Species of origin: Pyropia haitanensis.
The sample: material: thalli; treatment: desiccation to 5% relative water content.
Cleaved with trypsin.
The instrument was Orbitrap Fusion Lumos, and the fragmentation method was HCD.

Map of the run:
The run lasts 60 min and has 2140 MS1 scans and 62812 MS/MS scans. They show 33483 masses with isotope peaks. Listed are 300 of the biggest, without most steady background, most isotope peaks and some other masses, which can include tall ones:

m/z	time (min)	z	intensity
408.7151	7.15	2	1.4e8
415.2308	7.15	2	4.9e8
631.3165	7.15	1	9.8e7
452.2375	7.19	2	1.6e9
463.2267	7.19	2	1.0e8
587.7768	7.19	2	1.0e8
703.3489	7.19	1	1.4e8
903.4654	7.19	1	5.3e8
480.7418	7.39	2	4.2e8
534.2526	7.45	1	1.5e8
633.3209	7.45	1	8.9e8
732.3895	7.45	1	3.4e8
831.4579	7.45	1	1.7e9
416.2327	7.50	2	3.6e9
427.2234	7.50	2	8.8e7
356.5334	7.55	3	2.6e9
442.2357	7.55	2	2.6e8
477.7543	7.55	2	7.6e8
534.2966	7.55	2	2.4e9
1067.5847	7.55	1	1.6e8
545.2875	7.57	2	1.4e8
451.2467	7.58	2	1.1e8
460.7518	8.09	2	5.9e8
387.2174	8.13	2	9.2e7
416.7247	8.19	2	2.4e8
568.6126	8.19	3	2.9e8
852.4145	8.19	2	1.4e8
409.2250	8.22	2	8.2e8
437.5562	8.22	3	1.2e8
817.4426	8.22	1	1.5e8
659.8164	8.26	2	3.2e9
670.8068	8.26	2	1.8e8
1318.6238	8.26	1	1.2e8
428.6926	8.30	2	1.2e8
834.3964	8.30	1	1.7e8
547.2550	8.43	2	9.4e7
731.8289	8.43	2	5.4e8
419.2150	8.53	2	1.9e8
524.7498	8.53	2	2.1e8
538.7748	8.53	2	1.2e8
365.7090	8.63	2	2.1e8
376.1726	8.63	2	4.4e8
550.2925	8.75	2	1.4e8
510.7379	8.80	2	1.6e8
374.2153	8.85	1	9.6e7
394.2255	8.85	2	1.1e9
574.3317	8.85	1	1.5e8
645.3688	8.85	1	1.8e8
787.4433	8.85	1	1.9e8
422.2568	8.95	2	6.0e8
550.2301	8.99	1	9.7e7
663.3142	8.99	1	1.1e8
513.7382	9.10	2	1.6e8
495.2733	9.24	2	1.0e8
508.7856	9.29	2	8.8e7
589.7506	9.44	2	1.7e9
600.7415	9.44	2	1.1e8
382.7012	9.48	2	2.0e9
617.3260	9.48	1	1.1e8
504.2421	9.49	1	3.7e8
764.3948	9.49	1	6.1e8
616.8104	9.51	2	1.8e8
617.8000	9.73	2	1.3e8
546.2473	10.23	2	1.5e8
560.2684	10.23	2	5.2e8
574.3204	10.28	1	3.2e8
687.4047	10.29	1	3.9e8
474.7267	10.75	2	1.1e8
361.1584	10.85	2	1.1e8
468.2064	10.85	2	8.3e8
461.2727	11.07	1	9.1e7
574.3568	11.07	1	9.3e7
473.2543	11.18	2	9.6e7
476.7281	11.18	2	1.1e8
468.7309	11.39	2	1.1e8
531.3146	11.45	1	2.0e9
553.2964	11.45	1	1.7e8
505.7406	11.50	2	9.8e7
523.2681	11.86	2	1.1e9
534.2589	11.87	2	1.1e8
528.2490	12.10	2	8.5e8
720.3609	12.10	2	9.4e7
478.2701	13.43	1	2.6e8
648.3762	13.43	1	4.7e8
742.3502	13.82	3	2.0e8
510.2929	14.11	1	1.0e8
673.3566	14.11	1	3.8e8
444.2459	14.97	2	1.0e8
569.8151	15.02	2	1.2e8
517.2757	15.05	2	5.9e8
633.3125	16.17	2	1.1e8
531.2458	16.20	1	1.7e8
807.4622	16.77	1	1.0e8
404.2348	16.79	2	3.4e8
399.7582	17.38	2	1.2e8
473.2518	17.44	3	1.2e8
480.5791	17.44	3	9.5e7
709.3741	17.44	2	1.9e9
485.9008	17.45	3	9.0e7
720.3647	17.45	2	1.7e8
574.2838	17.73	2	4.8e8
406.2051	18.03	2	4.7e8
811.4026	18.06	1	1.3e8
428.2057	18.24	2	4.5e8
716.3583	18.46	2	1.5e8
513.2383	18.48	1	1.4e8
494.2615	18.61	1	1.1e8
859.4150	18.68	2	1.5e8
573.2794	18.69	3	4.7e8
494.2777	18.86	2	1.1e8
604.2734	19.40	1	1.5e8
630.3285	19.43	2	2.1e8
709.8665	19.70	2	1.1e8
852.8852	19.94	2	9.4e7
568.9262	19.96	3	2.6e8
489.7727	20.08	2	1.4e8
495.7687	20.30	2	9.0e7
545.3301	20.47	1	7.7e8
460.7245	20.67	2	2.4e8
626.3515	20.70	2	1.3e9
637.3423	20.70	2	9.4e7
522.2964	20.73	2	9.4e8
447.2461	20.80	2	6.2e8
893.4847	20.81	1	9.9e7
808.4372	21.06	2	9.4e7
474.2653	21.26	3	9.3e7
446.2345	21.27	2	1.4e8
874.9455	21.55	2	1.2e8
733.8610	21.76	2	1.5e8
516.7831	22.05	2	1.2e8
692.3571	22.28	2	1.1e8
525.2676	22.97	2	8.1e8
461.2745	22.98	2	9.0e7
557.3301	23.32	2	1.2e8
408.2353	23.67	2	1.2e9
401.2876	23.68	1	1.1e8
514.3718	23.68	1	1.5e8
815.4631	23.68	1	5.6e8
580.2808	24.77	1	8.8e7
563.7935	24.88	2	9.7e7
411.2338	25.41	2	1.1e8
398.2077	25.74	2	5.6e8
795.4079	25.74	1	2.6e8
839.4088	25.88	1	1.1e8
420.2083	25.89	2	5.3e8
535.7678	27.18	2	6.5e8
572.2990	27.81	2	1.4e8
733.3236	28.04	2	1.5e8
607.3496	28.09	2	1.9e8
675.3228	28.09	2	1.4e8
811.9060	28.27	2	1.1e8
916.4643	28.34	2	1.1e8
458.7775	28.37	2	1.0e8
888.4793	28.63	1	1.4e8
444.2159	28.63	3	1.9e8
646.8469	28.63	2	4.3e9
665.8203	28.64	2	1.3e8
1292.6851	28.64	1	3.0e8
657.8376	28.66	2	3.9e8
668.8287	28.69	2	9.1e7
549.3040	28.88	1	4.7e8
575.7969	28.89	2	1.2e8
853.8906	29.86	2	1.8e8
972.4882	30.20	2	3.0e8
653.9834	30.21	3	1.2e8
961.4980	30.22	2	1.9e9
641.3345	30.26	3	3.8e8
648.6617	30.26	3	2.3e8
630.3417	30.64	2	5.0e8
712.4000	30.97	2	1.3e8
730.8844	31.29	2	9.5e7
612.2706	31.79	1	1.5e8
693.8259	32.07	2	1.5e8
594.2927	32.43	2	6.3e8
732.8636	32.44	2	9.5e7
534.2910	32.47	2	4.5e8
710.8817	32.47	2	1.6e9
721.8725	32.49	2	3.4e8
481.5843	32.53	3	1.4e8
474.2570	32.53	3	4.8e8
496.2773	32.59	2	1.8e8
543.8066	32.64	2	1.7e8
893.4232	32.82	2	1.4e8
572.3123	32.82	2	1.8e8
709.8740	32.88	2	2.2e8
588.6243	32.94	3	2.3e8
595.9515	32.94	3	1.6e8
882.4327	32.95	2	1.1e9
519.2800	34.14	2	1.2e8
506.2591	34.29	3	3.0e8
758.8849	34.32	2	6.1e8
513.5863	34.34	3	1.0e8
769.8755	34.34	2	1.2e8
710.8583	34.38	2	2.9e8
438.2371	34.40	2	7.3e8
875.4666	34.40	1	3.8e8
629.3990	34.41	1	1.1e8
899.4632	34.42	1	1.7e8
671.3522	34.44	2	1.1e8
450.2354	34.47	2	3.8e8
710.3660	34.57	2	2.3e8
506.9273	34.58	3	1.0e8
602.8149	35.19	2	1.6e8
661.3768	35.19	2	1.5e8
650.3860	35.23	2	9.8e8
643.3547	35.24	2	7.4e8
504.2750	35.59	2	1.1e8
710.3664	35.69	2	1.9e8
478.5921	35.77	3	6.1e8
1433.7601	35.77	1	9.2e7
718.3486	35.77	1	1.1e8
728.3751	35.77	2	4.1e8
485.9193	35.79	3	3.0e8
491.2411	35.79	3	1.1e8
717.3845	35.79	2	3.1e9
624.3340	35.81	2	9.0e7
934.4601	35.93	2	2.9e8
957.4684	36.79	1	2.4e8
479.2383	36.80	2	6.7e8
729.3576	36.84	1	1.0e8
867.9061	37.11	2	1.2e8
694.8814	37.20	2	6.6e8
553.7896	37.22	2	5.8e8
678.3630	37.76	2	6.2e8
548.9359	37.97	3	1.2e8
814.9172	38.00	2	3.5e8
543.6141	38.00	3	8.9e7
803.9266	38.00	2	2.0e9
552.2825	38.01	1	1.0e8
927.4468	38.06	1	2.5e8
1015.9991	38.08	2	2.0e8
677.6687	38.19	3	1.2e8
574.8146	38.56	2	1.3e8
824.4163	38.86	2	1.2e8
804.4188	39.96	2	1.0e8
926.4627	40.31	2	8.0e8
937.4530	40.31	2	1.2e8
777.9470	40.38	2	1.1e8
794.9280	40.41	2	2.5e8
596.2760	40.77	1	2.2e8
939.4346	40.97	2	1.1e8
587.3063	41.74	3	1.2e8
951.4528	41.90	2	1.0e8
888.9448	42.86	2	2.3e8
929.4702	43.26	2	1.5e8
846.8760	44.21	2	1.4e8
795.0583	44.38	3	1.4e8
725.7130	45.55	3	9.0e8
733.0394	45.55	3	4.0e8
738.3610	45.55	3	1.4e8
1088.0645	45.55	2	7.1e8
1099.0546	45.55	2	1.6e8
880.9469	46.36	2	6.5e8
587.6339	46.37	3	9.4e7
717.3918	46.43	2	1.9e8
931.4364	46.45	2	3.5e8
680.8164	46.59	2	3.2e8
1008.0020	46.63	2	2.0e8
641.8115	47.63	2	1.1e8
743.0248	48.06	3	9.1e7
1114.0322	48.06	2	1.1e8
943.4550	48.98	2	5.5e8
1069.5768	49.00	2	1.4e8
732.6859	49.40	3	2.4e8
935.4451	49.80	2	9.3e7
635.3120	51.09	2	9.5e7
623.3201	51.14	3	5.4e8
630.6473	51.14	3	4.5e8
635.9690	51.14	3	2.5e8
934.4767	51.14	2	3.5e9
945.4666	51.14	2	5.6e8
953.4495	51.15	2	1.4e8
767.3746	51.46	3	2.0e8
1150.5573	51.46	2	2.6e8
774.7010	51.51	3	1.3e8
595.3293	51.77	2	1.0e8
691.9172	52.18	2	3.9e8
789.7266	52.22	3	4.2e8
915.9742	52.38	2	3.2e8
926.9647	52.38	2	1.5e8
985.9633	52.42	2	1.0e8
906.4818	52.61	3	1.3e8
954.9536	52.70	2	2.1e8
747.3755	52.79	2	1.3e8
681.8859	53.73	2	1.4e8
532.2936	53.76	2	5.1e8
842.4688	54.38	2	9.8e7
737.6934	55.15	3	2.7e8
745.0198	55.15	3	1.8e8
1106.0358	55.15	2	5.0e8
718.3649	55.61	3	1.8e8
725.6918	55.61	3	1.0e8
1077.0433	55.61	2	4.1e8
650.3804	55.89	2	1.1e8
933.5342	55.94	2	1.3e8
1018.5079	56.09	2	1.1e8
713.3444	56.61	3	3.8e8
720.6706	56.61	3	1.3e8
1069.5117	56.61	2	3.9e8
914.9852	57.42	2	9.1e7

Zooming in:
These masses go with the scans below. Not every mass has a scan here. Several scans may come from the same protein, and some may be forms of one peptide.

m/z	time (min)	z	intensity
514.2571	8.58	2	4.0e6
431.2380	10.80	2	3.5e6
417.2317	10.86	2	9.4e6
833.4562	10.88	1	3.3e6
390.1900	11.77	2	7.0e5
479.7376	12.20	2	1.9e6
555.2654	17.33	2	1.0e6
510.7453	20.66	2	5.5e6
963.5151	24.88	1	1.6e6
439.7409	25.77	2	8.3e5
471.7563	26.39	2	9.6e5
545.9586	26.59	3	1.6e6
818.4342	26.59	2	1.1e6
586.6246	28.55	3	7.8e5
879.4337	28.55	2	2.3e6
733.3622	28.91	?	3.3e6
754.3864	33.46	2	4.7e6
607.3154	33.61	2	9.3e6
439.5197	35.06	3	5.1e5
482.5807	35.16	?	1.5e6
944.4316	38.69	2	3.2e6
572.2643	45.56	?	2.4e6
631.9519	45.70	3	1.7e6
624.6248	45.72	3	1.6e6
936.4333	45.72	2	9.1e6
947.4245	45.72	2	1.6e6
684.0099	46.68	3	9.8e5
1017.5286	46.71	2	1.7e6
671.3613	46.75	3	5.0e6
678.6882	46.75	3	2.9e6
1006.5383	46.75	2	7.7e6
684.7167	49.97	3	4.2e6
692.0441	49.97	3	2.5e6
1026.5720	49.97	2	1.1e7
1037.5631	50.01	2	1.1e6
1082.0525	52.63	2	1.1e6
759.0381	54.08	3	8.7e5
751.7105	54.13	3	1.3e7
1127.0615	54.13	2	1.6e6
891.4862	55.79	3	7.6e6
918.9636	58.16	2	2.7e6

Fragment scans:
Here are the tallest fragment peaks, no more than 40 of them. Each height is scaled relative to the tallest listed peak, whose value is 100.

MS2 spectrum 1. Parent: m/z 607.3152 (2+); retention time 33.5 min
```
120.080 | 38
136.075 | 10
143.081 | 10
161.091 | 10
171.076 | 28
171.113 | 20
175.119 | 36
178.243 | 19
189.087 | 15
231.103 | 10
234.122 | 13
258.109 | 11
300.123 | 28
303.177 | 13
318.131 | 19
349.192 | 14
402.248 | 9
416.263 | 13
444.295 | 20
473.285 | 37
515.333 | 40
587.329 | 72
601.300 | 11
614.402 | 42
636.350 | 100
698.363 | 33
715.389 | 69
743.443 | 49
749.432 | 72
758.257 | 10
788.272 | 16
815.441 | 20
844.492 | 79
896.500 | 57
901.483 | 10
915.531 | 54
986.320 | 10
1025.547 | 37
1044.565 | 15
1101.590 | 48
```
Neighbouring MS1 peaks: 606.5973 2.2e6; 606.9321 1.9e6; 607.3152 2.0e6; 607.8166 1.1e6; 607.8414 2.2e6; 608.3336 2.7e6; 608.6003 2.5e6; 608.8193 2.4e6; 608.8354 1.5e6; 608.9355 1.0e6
Matches:
* STEFLYAQVR, very strong
Assigned peaks:
120.080  Imm-F
136.075  Imm-Y
161.091  a2
171.076  b2-H2O
175.119  y1
189.087  b2
300.123  b3-H2O
318.131  b3
402.248  y3
473.285  y4
636.350  y5
749.432  y6
896.500  y7
1025.547  y8

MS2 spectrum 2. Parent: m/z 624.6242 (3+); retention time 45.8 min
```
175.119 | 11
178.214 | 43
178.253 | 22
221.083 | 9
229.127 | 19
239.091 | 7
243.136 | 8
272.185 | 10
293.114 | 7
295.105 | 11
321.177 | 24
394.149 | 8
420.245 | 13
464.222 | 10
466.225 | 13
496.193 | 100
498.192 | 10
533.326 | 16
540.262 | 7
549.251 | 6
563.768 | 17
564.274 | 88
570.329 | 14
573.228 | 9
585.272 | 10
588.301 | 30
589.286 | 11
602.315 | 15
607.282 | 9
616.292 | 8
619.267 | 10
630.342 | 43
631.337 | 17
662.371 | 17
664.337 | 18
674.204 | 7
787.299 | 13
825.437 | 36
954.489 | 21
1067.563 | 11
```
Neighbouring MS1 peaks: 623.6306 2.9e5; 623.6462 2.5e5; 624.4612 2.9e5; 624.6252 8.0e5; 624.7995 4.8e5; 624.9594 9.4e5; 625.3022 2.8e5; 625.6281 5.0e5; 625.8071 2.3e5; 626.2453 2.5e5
Matches:
* IDDDNMTLEYELVSSK, strong
Assigned peaks:
321.177  y3
420.245  y4
533.326  y5
662.371  y6
787.299  b7-H2O
825.437  y7
954.489  y8
1067.563  y9

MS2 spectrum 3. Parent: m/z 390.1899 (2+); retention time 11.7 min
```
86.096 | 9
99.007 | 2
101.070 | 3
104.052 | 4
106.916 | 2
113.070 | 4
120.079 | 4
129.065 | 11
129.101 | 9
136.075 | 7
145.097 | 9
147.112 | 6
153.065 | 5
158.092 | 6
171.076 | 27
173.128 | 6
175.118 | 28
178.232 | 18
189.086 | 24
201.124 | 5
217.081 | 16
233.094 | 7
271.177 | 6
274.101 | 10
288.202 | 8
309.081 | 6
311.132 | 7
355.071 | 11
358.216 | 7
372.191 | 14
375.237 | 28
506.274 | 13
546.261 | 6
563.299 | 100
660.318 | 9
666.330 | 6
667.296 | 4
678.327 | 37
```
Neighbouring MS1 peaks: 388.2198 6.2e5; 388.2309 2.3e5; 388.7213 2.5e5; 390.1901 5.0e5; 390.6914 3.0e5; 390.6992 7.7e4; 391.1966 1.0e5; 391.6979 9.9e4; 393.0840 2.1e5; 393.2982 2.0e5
Matches:
* TDGMSIR, very strong
Assigned peaks:
86.096  Imm-L/I
104.052  Imm-M
158.092  y1-NH3
173.128  int. SI-CO
175.118  y1
189.086  a2
201.124  int. SI
217.081  b2
271.177  y2-NH3
274.101  b3
288.202  y2
375.237  y3
506.274  y4
546.261  y5-NH3
563.299  y5
660.318  y6-H2O
678.327  y6

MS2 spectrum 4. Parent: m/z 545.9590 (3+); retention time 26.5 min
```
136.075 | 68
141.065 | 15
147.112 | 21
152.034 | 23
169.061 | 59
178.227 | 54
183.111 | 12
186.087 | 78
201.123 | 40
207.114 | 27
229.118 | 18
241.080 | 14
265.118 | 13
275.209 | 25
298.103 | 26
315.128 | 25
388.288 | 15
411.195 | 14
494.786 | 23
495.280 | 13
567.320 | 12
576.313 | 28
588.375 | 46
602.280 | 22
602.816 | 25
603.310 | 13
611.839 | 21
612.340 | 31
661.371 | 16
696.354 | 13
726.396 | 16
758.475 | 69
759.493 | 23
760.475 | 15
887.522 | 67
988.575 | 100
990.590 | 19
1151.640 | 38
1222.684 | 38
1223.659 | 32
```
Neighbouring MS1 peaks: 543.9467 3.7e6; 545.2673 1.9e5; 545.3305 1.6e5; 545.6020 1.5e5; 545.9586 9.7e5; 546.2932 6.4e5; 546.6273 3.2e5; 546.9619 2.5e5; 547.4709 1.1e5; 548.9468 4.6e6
Matches:
* GQEVAYTEGIEAIKK, very strong
Assigned peaks:
136.075  Imm-Y
147.112  y1
169.061  b2-NH3
186.087  b2
201.123  int. EV-CO
229.118  int. EV
265.118  int. YT
275.209  y2
298.103  b3-NH3
315.128  b3
388.288  y3
494.786  y9^2+
567.320  y10-H2O^2+
576.313  y10^2+
588.375  y5
611.839  y11^2+
661.371  y12^2+
758.475  y7
887.522  y8
988.575  y9
1151.640  y10
1222.684  y11

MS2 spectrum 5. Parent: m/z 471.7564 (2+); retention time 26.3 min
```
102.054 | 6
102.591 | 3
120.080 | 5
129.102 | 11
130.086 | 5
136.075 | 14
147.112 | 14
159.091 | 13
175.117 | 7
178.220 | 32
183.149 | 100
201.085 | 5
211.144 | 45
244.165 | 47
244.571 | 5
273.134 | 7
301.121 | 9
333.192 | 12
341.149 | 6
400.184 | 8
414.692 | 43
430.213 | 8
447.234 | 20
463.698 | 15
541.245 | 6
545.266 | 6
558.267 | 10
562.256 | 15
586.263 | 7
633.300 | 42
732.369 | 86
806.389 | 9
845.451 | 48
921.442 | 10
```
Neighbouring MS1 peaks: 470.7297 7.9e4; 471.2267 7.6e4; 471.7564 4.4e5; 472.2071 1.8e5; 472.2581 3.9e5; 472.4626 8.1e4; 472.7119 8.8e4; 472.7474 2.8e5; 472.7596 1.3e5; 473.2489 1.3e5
Matches:
* PLVADNWK, very strong
Assigned peaks:
129.102  y1-H2O
130.086  y1-NH3
147.112  y1
159.091  Imm-W
183.149  a2
211.144  b2
333.192  y2
400.184  int. VADN
430.213  y3-NH3
447.234  y3
562.256  y4
633.300  y5
732.369  y6
845.451  y7

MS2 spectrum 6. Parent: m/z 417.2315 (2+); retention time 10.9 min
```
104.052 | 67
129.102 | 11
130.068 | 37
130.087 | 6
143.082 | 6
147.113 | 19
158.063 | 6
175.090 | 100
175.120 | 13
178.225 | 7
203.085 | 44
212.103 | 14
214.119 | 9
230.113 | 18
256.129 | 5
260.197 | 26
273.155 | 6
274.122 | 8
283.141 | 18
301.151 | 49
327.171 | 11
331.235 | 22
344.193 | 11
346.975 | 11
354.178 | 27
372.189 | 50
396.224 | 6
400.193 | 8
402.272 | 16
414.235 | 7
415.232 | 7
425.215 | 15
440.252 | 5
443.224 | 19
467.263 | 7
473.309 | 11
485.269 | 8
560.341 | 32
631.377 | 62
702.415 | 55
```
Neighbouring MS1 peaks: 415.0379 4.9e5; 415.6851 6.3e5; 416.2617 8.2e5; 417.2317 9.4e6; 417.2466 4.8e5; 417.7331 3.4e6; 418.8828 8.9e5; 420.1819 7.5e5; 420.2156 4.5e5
Matches:
* MAASAAAIK, very strong
Assigned peaks:
104.052  Imm-M
129.102  y1-H2O
130.087  y1-NH3
143.082  int. AA
147.113  y1
175.090  a2
203.085  b2
212.103  int. AAS-H2O
214.119  int. AAA
230.113  int. AAS
260.197  y2
274.122  b3
301.151  int. AASA
331.235  y3
402.272  y4
473.309  y5
560.341  y6
631.377  y7
702.415  y8

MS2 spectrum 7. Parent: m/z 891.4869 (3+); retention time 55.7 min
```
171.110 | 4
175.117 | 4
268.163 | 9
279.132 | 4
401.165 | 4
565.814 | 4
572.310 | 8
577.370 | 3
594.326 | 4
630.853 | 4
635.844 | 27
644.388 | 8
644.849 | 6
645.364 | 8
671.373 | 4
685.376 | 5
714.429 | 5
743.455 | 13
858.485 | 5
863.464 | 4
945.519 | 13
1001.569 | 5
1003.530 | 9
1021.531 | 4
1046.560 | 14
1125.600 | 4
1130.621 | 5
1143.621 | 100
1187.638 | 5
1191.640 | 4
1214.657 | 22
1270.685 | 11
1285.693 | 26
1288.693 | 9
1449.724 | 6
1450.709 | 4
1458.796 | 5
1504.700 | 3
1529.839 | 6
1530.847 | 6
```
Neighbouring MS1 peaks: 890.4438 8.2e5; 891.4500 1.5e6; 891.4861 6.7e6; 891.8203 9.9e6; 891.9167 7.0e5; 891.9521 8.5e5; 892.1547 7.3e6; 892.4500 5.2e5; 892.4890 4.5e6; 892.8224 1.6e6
Matches:
* PGLPVLHTSVEGTVAAPTSDVWALVR, very strong
Assigned peaks:
175.117  y1
268.163  b3
401.165  int. PTSD
565.814  b11^2+
572.310  y10^2+
577.370  b6
594.326  b12^2+
635.844  b13-H2O^2+
644.388  y5
644.849  b13^2+
685.376  b14-H2O^2+
714.429  b7
743.455  y6
858.485  y7
945.519  y8
1001.569  b10
1046.560  y9
1125.600  y10-H2O
1130.621  b11
1143.621  y10
1187.638  b12
1214.657  y11
1270.685  b13-H2O
1285.693  y12
1288.693  b13
1458.796  b15
1529.839  b16
1530.847  b16 isotope

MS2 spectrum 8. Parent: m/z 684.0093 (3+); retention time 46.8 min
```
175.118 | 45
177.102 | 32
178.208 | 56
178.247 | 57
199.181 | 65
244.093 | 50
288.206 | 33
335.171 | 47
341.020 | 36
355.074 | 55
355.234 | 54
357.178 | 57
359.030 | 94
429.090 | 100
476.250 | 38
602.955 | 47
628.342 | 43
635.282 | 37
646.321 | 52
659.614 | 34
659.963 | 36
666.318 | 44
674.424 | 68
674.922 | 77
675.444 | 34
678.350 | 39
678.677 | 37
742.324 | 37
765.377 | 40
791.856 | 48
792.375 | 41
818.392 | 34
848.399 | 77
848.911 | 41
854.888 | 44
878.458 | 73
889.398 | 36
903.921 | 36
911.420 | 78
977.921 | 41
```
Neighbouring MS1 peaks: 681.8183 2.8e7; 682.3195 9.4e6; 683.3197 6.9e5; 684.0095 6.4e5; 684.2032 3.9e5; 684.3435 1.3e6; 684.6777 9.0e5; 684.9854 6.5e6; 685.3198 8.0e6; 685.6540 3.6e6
Matches:
* LLQLVVDTSPQGGLDEATR and a calcium ion in place of two protons (+37.947 Da), position not fixed by the fragments, weak
Assigned peaks:
175.118  y1
199.181  a2
355.234  b3
476.250  y4
742.324  y14^2+
791.856  y15^2+
818.392  y8
848.399  y16^2+
903.921  y17-NH3^2+

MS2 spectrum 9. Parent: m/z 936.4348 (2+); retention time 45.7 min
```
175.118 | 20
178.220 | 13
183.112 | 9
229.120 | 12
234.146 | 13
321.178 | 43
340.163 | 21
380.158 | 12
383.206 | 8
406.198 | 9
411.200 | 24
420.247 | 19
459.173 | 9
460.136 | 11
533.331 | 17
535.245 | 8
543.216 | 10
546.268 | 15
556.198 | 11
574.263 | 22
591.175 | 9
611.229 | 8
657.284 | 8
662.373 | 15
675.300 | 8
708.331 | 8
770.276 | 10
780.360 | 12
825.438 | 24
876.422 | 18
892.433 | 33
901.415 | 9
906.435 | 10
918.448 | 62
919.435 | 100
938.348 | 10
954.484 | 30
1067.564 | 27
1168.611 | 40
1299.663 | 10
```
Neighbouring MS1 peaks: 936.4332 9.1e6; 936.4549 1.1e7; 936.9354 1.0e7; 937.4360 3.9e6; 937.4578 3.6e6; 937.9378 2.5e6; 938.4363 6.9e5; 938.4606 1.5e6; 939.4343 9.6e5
Same neutral mass as scan 2, in a different charge state and at about the same time. Recurring here: that scan's y3, y4, y5, y6, y7, y8 and y9.
Matches:
* IDDDNMTLEYELVSSK, very strong
Assigned peaks:
229.120  b2
234.146  y2
321.178  y3
406.198  int. LEY
420.247  y4
459.173  b4
460.136  int. DDDN
533.331  y5
535.245  int. LEYE
662.373  y6
825.438  y7
954.484  y8
1067.564  y9
1168.611  y10
1299.663  y11

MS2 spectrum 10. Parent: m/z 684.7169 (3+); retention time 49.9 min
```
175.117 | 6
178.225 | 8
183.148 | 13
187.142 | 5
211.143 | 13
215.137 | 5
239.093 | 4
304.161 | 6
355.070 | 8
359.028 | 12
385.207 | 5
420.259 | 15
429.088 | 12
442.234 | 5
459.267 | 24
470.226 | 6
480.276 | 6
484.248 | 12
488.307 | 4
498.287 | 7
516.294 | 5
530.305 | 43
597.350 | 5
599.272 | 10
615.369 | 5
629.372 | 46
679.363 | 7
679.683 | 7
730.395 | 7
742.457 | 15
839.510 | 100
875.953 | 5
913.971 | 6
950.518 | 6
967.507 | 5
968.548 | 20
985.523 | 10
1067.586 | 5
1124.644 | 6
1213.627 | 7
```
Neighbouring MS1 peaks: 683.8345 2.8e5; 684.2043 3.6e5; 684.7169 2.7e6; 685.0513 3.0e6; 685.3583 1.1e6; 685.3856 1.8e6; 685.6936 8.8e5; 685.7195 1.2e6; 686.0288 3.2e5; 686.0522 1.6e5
Matches:
* LTTSLVDPTGVEPLVAGQVR, very strong
Assigned peaks:
175.117  y1
183.148  int. PL-CO
187.142  a2
211.143  int. PL
215.137  b2
385.207  b4-H2O
420.259  y8^2+
442.234  y4-NH3
459.267  y4
488.307  a5
498.287  b5-H2O
516.294  b5
530.305  y5
615.369  b6
629.372  y6
730.395  b7
742.457  y7
839.510  y8
967.507  b10-H2O
968.548  y9
985.523  b10
1124.644  y11
1213.627  b12

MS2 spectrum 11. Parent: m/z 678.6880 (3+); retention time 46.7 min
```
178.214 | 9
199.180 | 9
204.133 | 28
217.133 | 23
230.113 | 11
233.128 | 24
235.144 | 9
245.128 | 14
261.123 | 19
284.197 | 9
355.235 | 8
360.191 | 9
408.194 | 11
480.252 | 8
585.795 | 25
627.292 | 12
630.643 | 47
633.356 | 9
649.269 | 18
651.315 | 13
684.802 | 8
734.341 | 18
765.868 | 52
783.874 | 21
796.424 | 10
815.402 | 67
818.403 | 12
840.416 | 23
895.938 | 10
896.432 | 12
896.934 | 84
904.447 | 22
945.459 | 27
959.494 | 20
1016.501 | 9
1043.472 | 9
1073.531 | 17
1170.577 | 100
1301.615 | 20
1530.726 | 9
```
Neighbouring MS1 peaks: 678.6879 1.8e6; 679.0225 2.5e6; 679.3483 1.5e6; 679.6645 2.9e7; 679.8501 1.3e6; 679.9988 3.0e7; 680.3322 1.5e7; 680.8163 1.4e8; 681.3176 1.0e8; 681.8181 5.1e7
Matches:
* LLQLVVDTSPQGGLDEATR with a sodium ion in place of a proton (+21.982 Da) (unlocalised), weak
Assigned peaks:
199.180  a2
230.113  y4-NH3^2+
355.235  b3
684.802  y13^2+
734.341  y14^2+
783.874  y15^2+
818.403  y8
840.416  y16^2+
895.938  y17-NH3^2+
904.447  y17^2+

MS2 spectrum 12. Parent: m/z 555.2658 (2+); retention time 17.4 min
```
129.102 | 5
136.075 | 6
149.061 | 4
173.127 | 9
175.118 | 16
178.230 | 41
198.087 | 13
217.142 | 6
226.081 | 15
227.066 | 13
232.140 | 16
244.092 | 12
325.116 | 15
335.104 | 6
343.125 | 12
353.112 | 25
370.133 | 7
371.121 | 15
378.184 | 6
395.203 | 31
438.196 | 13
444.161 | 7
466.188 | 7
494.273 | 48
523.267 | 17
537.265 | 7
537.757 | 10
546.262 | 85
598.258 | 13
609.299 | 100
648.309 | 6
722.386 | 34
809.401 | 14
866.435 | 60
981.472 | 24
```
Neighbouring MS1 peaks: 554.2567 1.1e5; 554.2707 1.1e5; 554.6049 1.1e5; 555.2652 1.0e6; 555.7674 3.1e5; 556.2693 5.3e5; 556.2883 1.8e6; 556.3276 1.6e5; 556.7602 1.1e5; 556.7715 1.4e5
Matches:
* QDGSIDVYGR, very strong
Assigned peaks:
136.075  Imm-Y
175.118  y1
226.081  b2-H2O
227.066  b2-NH3
232.140  y2
244.092  b2
370.133  b4-H2O
371.121  b4-NH3
378.184  y3-NH3
395.203  y3
494.273  y4
546.262  precursor-H2O^2+
609.299  y5
722.386  y6
809.401  y7
866.435  y8
981.472  y9

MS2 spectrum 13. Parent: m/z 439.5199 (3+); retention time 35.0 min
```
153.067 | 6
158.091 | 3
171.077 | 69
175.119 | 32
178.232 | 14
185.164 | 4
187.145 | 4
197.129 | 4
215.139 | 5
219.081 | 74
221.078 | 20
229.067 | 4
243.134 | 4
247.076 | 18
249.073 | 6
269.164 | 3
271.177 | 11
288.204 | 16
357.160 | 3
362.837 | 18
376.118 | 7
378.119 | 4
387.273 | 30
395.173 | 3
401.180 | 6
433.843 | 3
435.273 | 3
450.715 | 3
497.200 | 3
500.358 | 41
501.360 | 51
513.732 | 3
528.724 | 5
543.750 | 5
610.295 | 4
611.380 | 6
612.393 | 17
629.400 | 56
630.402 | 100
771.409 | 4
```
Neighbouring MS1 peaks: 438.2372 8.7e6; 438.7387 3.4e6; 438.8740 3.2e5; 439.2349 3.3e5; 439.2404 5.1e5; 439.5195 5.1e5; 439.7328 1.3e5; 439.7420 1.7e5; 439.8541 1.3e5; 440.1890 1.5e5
Matches:
* DDGEVAEQFIR with a calcium ion in place of two protons (+37.947 Da) (unlocalised), weak
Assigned peaks:
158.091  y1-NH3
175.119  y1
271.177  y2-NH3
288.204  y2
362.837  y9^3+
401.180  y6^2+
433.843  precursor-NH3^3+
435.273  y3
450.715  y7^2+
543.750  y9^2+

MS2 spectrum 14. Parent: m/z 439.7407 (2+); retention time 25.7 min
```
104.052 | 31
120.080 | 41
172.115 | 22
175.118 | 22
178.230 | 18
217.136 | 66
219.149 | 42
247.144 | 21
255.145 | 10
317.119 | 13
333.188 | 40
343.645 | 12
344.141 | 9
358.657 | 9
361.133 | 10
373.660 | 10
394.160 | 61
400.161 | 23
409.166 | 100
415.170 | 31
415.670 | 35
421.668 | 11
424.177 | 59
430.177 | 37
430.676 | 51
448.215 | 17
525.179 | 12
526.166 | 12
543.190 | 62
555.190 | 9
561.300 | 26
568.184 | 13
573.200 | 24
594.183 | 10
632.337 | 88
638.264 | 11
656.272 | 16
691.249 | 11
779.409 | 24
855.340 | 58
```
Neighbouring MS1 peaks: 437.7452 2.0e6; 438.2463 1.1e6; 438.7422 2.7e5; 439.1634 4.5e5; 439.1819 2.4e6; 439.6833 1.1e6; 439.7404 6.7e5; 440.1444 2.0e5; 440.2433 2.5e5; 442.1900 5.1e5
Matches:
* VFALDTGR, very strong
Assigned peaks:
120.080  Imm-F
175.118  y1
219.149  a2
247.144  b2
333.188  y3
448.215  y4
561.300  y5
632.337  y6
779.409  y7

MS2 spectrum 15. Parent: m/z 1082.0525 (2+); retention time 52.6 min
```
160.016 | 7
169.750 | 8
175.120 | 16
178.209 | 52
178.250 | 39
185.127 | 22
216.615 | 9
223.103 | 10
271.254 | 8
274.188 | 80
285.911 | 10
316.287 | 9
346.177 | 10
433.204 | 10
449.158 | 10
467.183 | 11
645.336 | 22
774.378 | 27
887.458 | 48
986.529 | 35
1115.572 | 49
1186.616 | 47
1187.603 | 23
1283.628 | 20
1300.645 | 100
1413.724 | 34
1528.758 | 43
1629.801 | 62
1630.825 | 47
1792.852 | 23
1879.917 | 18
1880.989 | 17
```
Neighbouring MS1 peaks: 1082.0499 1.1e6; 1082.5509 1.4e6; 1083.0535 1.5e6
Matches: unknown

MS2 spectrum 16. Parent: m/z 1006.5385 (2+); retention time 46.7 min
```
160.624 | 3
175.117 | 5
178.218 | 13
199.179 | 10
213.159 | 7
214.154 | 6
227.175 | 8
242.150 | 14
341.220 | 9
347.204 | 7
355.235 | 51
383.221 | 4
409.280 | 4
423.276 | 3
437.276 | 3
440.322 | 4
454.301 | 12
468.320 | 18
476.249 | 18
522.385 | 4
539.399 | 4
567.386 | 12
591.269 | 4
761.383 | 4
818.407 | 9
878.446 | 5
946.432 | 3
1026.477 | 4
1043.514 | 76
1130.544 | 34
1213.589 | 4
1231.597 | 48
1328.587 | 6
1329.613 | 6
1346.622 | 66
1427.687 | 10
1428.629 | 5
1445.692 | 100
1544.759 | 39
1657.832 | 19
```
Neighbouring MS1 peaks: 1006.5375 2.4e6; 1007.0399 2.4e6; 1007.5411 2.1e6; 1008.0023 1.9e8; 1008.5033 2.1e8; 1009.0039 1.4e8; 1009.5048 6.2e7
Matches:
* LLQLVVDTSPQGGLDEATR, very strong
Assigned peaks:
175.117  y1
199.179  a2
213.159  int. LV
214.154  int. LQ-CO
227.175  b2
242.150  int. LQ
341.220  int. QLV
347.204  y3
355.235  b3
440.322  a4
454.301  int. LQLV
468.320  b4
476.249  y4
567.386  b5
591.269  y5
761.383  y7
818.407  y8
1026.477  y10-NH3
1043.514  y10
1130.544  y11
1213.589  y12-H2O
1231.597  y12
1329.613  y13-NH3
1346.622  y13
1427.687  y14-H2O
1445.692  y14
1544.759  y15
1657.832  y16

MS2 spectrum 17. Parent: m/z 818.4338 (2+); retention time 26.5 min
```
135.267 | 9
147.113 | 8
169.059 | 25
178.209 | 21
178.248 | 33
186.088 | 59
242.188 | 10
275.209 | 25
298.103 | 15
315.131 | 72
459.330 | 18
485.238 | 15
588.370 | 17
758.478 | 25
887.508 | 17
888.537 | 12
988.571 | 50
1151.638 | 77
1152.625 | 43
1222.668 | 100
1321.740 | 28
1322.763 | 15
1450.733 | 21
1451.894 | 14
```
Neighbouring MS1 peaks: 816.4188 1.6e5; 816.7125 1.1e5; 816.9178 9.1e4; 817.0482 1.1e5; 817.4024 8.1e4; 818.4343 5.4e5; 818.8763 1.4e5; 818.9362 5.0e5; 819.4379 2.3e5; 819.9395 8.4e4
The same neutral mass as scan 4, at another charge and at about the same time. The peaks in common include scan 4's b3, y1, y2, y5, y7, y9, y10 and y11.
Matches:
* GQEVAYTEGIEAIKK, very strong
Assigned peaks:
147.113  y1
169.059  b2-NH3
186.088  b2
242.188  int. IK
275.209  y2
298.103  b3-NH3
315.131  b3
459.330  y4
485.238  b5
588.370  y5
758.478  y7
988.571  y9
1151.638  y10
1222.668  y11
1321.740  y12

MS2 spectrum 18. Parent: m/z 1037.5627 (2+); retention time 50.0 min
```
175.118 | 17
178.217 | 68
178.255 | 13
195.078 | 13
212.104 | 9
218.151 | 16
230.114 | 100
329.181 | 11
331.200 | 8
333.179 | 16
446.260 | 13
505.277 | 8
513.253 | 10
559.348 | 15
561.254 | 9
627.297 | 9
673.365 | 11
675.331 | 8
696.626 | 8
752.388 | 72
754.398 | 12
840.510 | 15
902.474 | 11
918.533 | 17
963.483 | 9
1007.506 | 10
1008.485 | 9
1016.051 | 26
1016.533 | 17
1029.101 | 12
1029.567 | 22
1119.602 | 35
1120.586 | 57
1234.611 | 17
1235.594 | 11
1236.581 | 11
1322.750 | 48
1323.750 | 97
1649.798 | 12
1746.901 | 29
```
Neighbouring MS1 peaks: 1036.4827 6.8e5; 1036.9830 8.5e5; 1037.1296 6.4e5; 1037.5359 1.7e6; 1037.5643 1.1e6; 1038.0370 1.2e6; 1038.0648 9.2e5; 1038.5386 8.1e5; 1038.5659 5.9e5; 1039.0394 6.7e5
Matches: no confident match

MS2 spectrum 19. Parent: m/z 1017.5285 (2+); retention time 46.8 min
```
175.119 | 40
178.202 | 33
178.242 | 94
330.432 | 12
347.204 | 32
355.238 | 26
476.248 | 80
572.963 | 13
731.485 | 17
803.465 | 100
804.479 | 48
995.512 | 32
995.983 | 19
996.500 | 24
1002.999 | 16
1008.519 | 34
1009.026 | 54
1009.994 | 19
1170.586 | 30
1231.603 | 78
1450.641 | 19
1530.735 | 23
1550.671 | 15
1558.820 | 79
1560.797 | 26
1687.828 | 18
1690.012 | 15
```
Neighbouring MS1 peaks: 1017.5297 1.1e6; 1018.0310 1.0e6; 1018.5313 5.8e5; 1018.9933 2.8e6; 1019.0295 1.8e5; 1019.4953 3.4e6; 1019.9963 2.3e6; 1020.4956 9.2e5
Matches:
* LLQLVVDTSPQGGLDEATR + a sodium ion in place of a proton (+21.982 Da) (site open), very weak
Assigned peaks:
175.119  y1
347.204  y3
355.238  b3
476.248  y4
803.465  b7
1008.519  precursor-H2O^2+
1009.026  precursor-NH3^2+
1231.603  y12
1450.641  y14-NH3
1558.820  b15
1687.828  b16

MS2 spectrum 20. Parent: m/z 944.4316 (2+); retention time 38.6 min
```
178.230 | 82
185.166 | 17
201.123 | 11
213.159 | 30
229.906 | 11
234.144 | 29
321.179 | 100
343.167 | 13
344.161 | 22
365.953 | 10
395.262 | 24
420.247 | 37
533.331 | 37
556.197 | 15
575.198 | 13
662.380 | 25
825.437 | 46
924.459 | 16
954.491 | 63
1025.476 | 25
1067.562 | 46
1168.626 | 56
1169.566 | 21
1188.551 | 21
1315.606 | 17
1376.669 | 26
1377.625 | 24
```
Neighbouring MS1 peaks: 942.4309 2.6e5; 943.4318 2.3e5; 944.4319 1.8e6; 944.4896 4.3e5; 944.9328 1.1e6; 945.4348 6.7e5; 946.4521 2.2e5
Relative to scan 9, this peptide measures about 15.99 Da heavier. Shared peaks include scan 9's y3, y4, y5, y6, y7, y8, y9 and y10.
Matches:
* IDDDNM(ox)TLEYELVSSK, very strong
Assigned peaks:
185.166  int. LV-CO
201.123  a2
213.159  int. LV
234.144  y2
321.179  y3
420.247  y4
533.331  y5
556.197  b5-NH3
662.380  y6
825.437  y7
954.491  y8
1067.562  y9
1168.626  y10

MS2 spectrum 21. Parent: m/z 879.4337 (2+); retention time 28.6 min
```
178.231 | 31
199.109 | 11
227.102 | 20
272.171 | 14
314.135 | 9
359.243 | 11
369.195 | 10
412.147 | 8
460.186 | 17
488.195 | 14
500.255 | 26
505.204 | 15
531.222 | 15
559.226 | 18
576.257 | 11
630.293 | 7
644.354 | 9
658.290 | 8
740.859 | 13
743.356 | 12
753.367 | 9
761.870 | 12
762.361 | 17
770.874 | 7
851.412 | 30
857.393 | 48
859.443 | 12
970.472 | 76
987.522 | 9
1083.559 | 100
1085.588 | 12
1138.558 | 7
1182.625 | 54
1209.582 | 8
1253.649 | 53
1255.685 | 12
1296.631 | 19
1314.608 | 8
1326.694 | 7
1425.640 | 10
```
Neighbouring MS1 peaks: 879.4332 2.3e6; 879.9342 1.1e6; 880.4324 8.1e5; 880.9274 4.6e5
Matches:
* FGDNAAVIINQDNNPR, very strong
Assigned peaks:
272.171  y2
369.195  y3-NH3
500.255  y4
505.204  b5
658.290  b7-NH3
743.356  y6
857.393  y7
970.472  y8
1083.559  y9
1182.625  y10
1253.649  y11

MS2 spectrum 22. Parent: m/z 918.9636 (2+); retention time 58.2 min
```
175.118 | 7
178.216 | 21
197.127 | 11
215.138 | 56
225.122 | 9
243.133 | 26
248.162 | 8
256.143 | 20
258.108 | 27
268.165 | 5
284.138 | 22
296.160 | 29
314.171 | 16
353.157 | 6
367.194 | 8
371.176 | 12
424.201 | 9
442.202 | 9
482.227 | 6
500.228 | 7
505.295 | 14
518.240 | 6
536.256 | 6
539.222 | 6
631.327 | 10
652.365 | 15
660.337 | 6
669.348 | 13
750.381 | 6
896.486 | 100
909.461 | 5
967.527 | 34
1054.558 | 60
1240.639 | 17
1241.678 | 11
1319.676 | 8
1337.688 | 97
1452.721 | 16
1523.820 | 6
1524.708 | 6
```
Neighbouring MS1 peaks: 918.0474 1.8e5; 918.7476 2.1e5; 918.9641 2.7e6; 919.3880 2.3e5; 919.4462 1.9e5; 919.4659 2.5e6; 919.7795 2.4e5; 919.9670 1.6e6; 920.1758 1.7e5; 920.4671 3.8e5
Matches:
* EIAADPWSAPFFGSITK, very strong
Assigned peaks:
215.138  a2
225.122  b2-H2O
243.133  b2
248.162  y2
256.143  int. PW-CO
258.108  int. AAD
284.138  int. PW
296.160  b3-H2O
314.171  b3
367.194  b4-H2O
482.227  b5-H2O
500.228  b5
505.295  y5
652.365  y6
660.337  y12-H2O^2+
669.348  y12^2+
896.486  y8
967.527  y9
1054.558  y10
1240.639  y11
1319.676  y12-H2O
1337.688  y12
1452.721  y13

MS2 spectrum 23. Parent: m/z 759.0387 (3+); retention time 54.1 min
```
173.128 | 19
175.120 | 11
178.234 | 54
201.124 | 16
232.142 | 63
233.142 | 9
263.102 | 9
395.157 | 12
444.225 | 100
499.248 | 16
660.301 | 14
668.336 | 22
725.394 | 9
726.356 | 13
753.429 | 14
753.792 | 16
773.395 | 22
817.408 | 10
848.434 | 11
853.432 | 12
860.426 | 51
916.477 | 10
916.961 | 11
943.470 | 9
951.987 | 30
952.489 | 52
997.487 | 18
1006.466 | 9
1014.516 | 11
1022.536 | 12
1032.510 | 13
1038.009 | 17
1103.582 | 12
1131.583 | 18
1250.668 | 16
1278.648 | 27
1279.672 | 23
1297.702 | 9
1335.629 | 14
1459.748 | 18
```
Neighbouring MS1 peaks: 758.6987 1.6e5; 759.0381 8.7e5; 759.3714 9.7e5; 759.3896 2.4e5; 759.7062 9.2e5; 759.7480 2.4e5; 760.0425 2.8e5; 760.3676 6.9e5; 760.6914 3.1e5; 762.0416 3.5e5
Matches:
* VTGDPTAALPSVFHSLTDPDGR + a sodium ion in place of a proton (+21.982 Da) (site open), weak
Assigned peaks:
173.128  a2
175.120  y1
201.124  b2
232.142  y2
395.157  b4
444.225  y4
499.248  y9^2+
660.301  y6
773.395  y7
848.434  b9
860.426  y8
997.487  y9
1014.516  b11-H2O
1032.510  b11
1038.009  y20^2+
1103.582  a12
1131.583  b12
1278.648  b13

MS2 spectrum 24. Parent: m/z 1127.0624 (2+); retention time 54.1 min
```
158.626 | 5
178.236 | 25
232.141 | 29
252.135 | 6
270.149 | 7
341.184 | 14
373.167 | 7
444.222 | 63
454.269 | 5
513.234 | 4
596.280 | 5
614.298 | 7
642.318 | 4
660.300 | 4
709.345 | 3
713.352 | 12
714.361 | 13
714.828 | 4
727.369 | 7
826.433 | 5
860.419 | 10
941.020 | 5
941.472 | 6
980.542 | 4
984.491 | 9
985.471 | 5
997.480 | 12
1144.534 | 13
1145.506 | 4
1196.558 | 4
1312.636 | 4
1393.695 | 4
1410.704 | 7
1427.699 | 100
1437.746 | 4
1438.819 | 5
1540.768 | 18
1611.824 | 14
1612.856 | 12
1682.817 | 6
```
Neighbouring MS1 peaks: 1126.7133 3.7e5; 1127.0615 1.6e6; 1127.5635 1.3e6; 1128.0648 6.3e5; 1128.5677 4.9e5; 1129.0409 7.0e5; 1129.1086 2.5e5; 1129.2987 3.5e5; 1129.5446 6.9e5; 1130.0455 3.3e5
Matches:
* VTGDPTAALPSVFHSLTDPDGR, very strong
Assigned peaks:
232.141  y2
252.135  int. PTA-H2O
270.149  int. PTA
341.184  int. PTAA
373.167  b4
444.222  y4
454.269  int. PTAAL
642.318  b7
660.300  y6
713.352  b8
714.361  y13^2+
826.433  b9
860.419  y8
997.480  y9
1144.534  y10
1312.636  y12-H2O
1393.695  b14
1427.699  y13
1540.768  y14
1611.824  y15
1682.817  y16

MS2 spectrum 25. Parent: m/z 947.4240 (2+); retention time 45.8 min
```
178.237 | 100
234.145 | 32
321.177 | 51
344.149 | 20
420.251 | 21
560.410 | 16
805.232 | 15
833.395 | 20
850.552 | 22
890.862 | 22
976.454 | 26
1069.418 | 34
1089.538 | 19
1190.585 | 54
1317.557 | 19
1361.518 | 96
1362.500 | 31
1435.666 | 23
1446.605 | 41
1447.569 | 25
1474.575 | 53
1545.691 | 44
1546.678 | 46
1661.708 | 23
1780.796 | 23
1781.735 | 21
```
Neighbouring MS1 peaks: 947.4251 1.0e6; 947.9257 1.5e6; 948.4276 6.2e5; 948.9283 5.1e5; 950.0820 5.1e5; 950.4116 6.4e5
Relative to scan 9, the neutral mass is about 21.98 Da heavier. Shared peaks include scan 9's y2, y3 and y4. Moved by the same mass: that scan's y8 to 976.454, y9 to 1089.538, y10 to 1190.585.
Matches:
* IDDDNMTLEYELVSSK and a sodium ion in place of a proton (+21.982 Da), position not fixed by the fragments, strong
Assigned peaks:
234.145  y2
321.177  y3
344.149  b3
420.251  y4
976.454  y8
1069.418  b9
1089.538  y9
1190.585  y10
1361.518  b11
1435.666  y12
1446.605  a12
1474.575  b12

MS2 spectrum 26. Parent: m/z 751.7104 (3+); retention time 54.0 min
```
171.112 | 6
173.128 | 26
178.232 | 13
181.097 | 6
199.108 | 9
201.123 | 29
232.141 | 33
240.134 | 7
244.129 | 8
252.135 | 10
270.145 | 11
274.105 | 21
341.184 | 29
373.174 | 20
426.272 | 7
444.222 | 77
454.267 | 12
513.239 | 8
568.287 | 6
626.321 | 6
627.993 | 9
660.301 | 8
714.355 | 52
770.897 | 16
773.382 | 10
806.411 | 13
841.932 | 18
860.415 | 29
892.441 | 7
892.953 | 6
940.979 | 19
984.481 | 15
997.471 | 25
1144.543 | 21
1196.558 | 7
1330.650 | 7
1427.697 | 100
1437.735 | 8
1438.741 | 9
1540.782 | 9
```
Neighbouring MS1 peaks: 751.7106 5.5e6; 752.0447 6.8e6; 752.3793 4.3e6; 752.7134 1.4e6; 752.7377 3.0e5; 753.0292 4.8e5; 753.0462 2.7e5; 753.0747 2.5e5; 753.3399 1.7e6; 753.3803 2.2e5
Same neutral mass as scan 24, in a different charge state and at about the same time. The peaks in common include that scan's y4, y6, y8, y9, y10, y13, y13^2+ and y14.
Matches:
* VTGDPTAALPSVFHSLTDPDGR, very strong
Assigned peaks:
171.112  int. PT-CO
173.128  a2
181.097  int. PT-H2O
199.108  int. PT
201.123  b2
232.141  y2
240.134  b3-H2O
244.129  int. TAA
252.135  int. PTA-H2O
270.145  int. PTA
274.105  int. TGD
341.184  int. PTAA
373.174  b4
444.222  y4
454.267  int. PTAAL
568.287  int. PSVFH
660.301  y6
714.355  y13^2+
770.897  y14^2+
773.382  y7
806.411  y15^2+
841.932  y16^2+
860.415  y8
892.441  y17^2+
940.979  y18^2+
997.471  y9
1144.543  y10
1330.650  y12
1427.697  y13
1540.782  y14

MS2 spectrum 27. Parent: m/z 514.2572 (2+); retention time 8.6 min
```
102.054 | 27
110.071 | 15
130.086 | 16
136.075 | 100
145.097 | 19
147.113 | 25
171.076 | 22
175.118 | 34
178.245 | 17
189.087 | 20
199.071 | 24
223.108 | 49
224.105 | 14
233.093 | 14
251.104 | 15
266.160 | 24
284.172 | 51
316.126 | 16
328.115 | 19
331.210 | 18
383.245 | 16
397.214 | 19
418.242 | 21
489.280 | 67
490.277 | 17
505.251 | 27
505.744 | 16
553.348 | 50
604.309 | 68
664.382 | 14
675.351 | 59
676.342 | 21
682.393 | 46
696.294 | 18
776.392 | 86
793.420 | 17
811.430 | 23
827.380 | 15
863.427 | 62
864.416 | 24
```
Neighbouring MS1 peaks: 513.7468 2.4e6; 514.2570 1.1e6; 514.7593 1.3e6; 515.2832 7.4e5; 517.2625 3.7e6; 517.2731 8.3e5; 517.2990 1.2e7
Matches:
* ESEEGLVHK, very strong
Assigned peaks:
102.054  a1
110.071  Imm-H
130.086  y1-NH3
147.113  y1
189.087  a2
199.071  b2-H2O
266.160  y2-H2O
284.172  y2
328.115  b3-H2O
383.245  y3
397.214  y7-H2O^2+
505.251  precursor-H2O^2+
505.744  precursor-NH3^2+
553.348  y5
664.382  y6-H2O
682.393  y6
793.420  y7-H2O
811.430  y7

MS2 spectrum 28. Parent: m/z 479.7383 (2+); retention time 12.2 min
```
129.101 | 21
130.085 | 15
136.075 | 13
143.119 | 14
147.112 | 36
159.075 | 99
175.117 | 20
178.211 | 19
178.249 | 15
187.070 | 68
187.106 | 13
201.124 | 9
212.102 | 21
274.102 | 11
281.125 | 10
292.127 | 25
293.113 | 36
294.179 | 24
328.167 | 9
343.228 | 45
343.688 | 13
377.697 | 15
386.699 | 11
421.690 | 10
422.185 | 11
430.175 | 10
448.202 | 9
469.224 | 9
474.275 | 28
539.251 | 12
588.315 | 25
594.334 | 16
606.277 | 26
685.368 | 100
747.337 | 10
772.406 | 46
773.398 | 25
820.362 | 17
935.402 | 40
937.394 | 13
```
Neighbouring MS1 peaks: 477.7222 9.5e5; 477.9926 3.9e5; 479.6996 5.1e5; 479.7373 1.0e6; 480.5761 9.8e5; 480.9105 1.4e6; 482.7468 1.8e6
Matches:
* DASPNMPVK, very strong
Assigned peaks:
129.101  y1-H2O
130.085  y1-NH3
147.112  y1
159.075  a2
187.070  b2
212.102  int. PN
274.102  b3
328.167  int. MPV
343.228  y3
377.697  y7-H2O^2+
386.699  y7^2+
430.175  int. SPNM
474.275  y4
588.315  y5
685.368  y6
772.406  y7

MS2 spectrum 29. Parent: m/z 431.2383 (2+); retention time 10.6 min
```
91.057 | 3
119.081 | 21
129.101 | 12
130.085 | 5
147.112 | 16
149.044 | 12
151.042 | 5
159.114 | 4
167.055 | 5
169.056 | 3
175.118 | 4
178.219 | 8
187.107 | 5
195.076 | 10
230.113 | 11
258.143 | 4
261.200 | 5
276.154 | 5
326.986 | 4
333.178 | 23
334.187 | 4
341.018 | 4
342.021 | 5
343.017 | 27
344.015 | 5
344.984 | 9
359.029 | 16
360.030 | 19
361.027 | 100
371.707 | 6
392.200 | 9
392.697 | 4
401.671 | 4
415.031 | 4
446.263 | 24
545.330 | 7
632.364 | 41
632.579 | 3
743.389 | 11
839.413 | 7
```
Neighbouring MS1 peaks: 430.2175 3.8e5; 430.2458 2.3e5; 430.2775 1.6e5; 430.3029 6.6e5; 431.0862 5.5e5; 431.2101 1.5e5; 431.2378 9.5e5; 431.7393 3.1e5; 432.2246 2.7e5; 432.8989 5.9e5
Matches:
* TQSVLGEK, very strong
Assigned peaks:
129.101  y1-H2O
130.085  y1-NH3
147.112  y1
230.113  b2
258.143  y2-H2O
276.154  y2
333.178  y3
371.707  y7-H2O^2+
446.263  y4
545.330  y5
632.364  y6
743.389  y7-NH3

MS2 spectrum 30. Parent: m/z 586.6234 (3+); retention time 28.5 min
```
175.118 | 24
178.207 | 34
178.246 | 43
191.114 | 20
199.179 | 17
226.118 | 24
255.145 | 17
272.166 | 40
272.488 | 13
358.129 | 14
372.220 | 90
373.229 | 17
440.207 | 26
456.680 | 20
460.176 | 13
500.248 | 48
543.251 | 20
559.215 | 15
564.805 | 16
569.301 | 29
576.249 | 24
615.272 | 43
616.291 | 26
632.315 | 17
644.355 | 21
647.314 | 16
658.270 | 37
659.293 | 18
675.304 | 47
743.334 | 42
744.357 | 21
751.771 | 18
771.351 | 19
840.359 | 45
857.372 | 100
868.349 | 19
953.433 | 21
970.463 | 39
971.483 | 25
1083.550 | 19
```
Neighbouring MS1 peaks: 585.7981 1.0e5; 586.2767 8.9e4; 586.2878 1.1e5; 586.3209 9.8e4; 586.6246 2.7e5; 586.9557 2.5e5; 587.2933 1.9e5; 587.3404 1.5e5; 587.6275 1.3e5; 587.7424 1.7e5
The same neutral mass as scan 21, in a different charge state and at about the same time. Shared peaks include scan 21's y2, y4, y8 and y9.
Matches:
* FGDNAAVIINQDNNPR, very strong
Assigned peaks:
175.118  y1
255.145  y2-NH3
272.166  y2
500.248  y4
559.215  b6-NH3
576.249  b6
615.272  y5
647.314  a7
658.270  b7-NH3
675.304  b7
743.334  y6
771.351  b8-NH3
840.359  y7-NH3
857.372  y7
953.433  y8-NH3
970.463  y8
1083.550  y9

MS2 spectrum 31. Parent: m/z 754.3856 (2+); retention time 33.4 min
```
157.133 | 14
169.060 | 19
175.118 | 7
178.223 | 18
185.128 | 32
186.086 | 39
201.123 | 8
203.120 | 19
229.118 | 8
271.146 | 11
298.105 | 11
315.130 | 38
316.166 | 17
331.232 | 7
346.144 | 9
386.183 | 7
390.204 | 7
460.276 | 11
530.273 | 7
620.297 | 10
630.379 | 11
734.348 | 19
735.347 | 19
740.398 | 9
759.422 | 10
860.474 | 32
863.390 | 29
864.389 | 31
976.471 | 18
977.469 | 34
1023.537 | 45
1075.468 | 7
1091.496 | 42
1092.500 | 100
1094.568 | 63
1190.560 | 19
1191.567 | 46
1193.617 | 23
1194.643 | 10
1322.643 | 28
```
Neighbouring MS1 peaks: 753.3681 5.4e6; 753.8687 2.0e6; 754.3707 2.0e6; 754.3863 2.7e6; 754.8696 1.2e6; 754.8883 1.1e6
Compared with scan 17, this peptide measures about 128.10 Da lighter. The peaks in common include scan 17's b2 and b3. Moved by the same mass: that scan's y4 to 331.232 (y3 here), y5 to 460.276 (y4 here), y7 to 630.379 (y6 here), y9 to 860.474 (y8 here), y10 to 1023.537 (y9 here).
Matches:
* GQEVAYTEGIEAIK, very strong
Assigned peaks:
169.060  b2-NH3
186.086  b2
298.105  b3-NH3
315.130  b3
331.232  y3
460.276  y4
630.379  y6
759.422  y7
860.474  y8
1023.537  y9
1094.568  y10
Likely co-fragmented peptide: LAMVDLENTETNR [z=2] - y1 175.118, b2 185.128, b3 316.166, y5 620.297, y8 976.471, y9 1091.496, y10 1190.560

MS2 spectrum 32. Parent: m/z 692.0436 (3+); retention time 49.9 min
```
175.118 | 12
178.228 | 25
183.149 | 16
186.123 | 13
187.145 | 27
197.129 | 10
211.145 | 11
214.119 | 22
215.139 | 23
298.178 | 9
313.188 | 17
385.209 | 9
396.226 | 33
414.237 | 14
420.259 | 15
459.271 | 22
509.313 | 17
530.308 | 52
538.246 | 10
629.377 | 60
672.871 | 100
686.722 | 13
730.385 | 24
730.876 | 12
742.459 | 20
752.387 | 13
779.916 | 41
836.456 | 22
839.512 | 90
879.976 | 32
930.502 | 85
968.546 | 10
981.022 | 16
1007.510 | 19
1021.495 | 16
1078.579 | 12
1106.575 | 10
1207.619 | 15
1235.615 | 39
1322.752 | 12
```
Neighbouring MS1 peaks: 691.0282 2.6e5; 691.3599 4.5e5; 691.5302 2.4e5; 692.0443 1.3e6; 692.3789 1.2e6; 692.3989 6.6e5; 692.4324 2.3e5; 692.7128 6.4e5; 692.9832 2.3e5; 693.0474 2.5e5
Against scan 10, this peptide measures about 21.98 Da heavier. Recurring here: that scan's y1, y4, y5, y6, y7, y8, y8^2+ and y9. Moved by the same mass: scan 10's b7 to 752.387, b10 to 1007.510, b12 to 1235.615.
Matches:
* LTTSLVDPTGVEPLVAGQVR with a sodium ion in place of a proton (+21.982 Da) (unlocalised), strong
Assigned peaks:
175.118  y1
183.149  int. PL-CO
187.145  a2
197.129  b2-H2O
211.145  int. PL
215.139  b2
298.178  b3-H2O
385.209  b4-H2O
420.259  y8^2+
459.271  y4
530.308  y5
629.377  y6
730.385  y14^2+
742.459  y7
752.387  b7
779.916  y15^2+
836.456  y16^2+
839.512  y8
879.976  y17^2+
930.502  y18^2+
968.546  y9
981.022  y19^2+
1007.510  b10
1078.579  a11
1106.575  b11
1207.619  a12
1235.615  b12
1322.752  y13

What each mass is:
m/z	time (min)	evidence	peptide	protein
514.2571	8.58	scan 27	ESEEGLVHK	lox
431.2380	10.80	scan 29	TQSVLGEK	Uncharacterized protein (A0ACC3CH18)
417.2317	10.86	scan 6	MAASAAAIK	lox
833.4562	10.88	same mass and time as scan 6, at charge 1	MAASAAAIK	lox
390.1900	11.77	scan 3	TDGMSIR	rpl14
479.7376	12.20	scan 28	DASPNMPVK	rpl14
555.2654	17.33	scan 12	QDGSIDVYGR	Uncharacterized protein (A0ACC3CGG3)
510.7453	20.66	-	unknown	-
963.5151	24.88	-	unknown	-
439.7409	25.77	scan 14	VFALDTGR	Uncharacterized protein (A0ACC3CB16)
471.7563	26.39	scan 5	PLVADNWK	lox
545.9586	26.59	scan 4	GQEVAYTEGIEAIKK	lox
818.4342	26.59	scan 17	GQEVAYTEGIEAIKK	lox
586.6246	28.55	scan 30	FGDNAAVIINQDNNPR	rpl14
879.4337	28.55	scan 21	FGDNAAVIINQDNNPR	rpl14
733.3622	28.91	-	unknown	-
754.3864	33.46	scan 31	GQEVAYTEGIEAIK	lox
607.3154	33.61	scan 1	STEFLYAQVR	lox
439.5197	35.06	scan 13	DDGEVAEQFIR with a calcium ion in place of two protons (+37.947 Da) (unlocalised) (only a guess)	lox, if the peptide is right
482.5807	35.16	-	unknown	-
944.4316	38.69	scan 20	IDDDNM(ox)TLEYELVSSK	lox
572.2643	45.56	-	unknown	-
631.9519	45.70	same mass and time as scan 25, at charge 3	IDDDNMTLEYELVSSK with a sodium ion in place of a proton (+21.982 Da) (unlocalised)	lox
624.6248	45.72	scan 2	IDDDNMTLEYELVSSK	lox
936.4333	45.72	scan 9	IDDDNMTLEYELVSSK	lox
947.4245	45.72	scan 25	IDDDNMTLEYELVSSK, carrying a sodium ion in place of a proton (+21.982 Da) at an undetermined site	lox
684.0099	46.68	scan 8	LLQLVVDTSPQGGLDEATR plus a calcium ion in place of two protons (+37.947 Da), site not determined (only a guess)	lox, if the peptide is right
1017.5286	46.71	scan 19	LLQLVVDTSPQGGLDEATR and a sodium ion in place of a proton (+21.982 Da), position not fixed by the fragments (only a guess)	lox, if the peptide is right
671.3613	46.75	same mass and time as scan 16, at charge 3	LLQLVVDTSPQGGLDEATR	lox
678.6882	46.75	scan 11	LLQLVVDTSPQGGLDEATR + a sodium ion in place of a proton (+21.982 Da) (site open) (only a guess)	lox, if the peptide is right
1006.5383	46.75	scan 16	LLQLVVDTSPQGGLDEATR	lox
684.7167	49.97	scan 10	LTTSLVDPTGVEPLVAGQVR	lox
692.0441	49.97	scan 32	LTTSLVDPTGVEPLVAGQVR with a sodium ion in place of a proton (+21.982 Da); the site is not settled	lox
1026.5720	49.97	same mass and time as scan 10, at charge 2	LTTSLVDPTGVEPLVAGQVR	lox
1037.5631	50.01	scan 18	unknown	-
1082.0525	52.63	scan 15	unknown	-
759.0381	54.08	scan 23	VTGDPTAALPSVFHSLTDPDGR, carrying a sodium ion in place of a proton (+21.982 Da) at an undetermined site (only a guess)	lox, if the peptide is right
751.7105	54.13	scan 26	VTGDPTAALPSVFHSLTDPDGR	lox
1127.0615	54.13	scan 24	VTGDPTAALPSVFHSLTDPDGR	lox
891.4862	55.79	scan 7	PGLPVLHTSVEGTVAAPTSDVWALVR	lox
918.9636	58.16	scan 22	EIAADPWSAPFFGSITK	lox

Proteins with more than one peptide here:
- Scans 1, 2, 4, 5, 6, 7, 9, 10, 16, 17, 20, 22, 24, 25, 26, 27, 31 and 32: 12 peptides of Lipoxygenase (lox, J7JU42, Pyropia haitanensis). These scans cover residues 6-31, 43-62, 78-93, 141-155, 254-262, 362-390, 393-401, 403-427 and 448-469 of its 898 residues. Scans 8, 11, 13, 19 and 23 may belong here too.
- Scans 3, 21, 28 and 30: 3 peptides of Large ribosomal subunit protein uL14c (rpl14, M9PRS7, Pyropia haitanensis). These scans cover residues 45-53 and 72-94 of its 122 residues.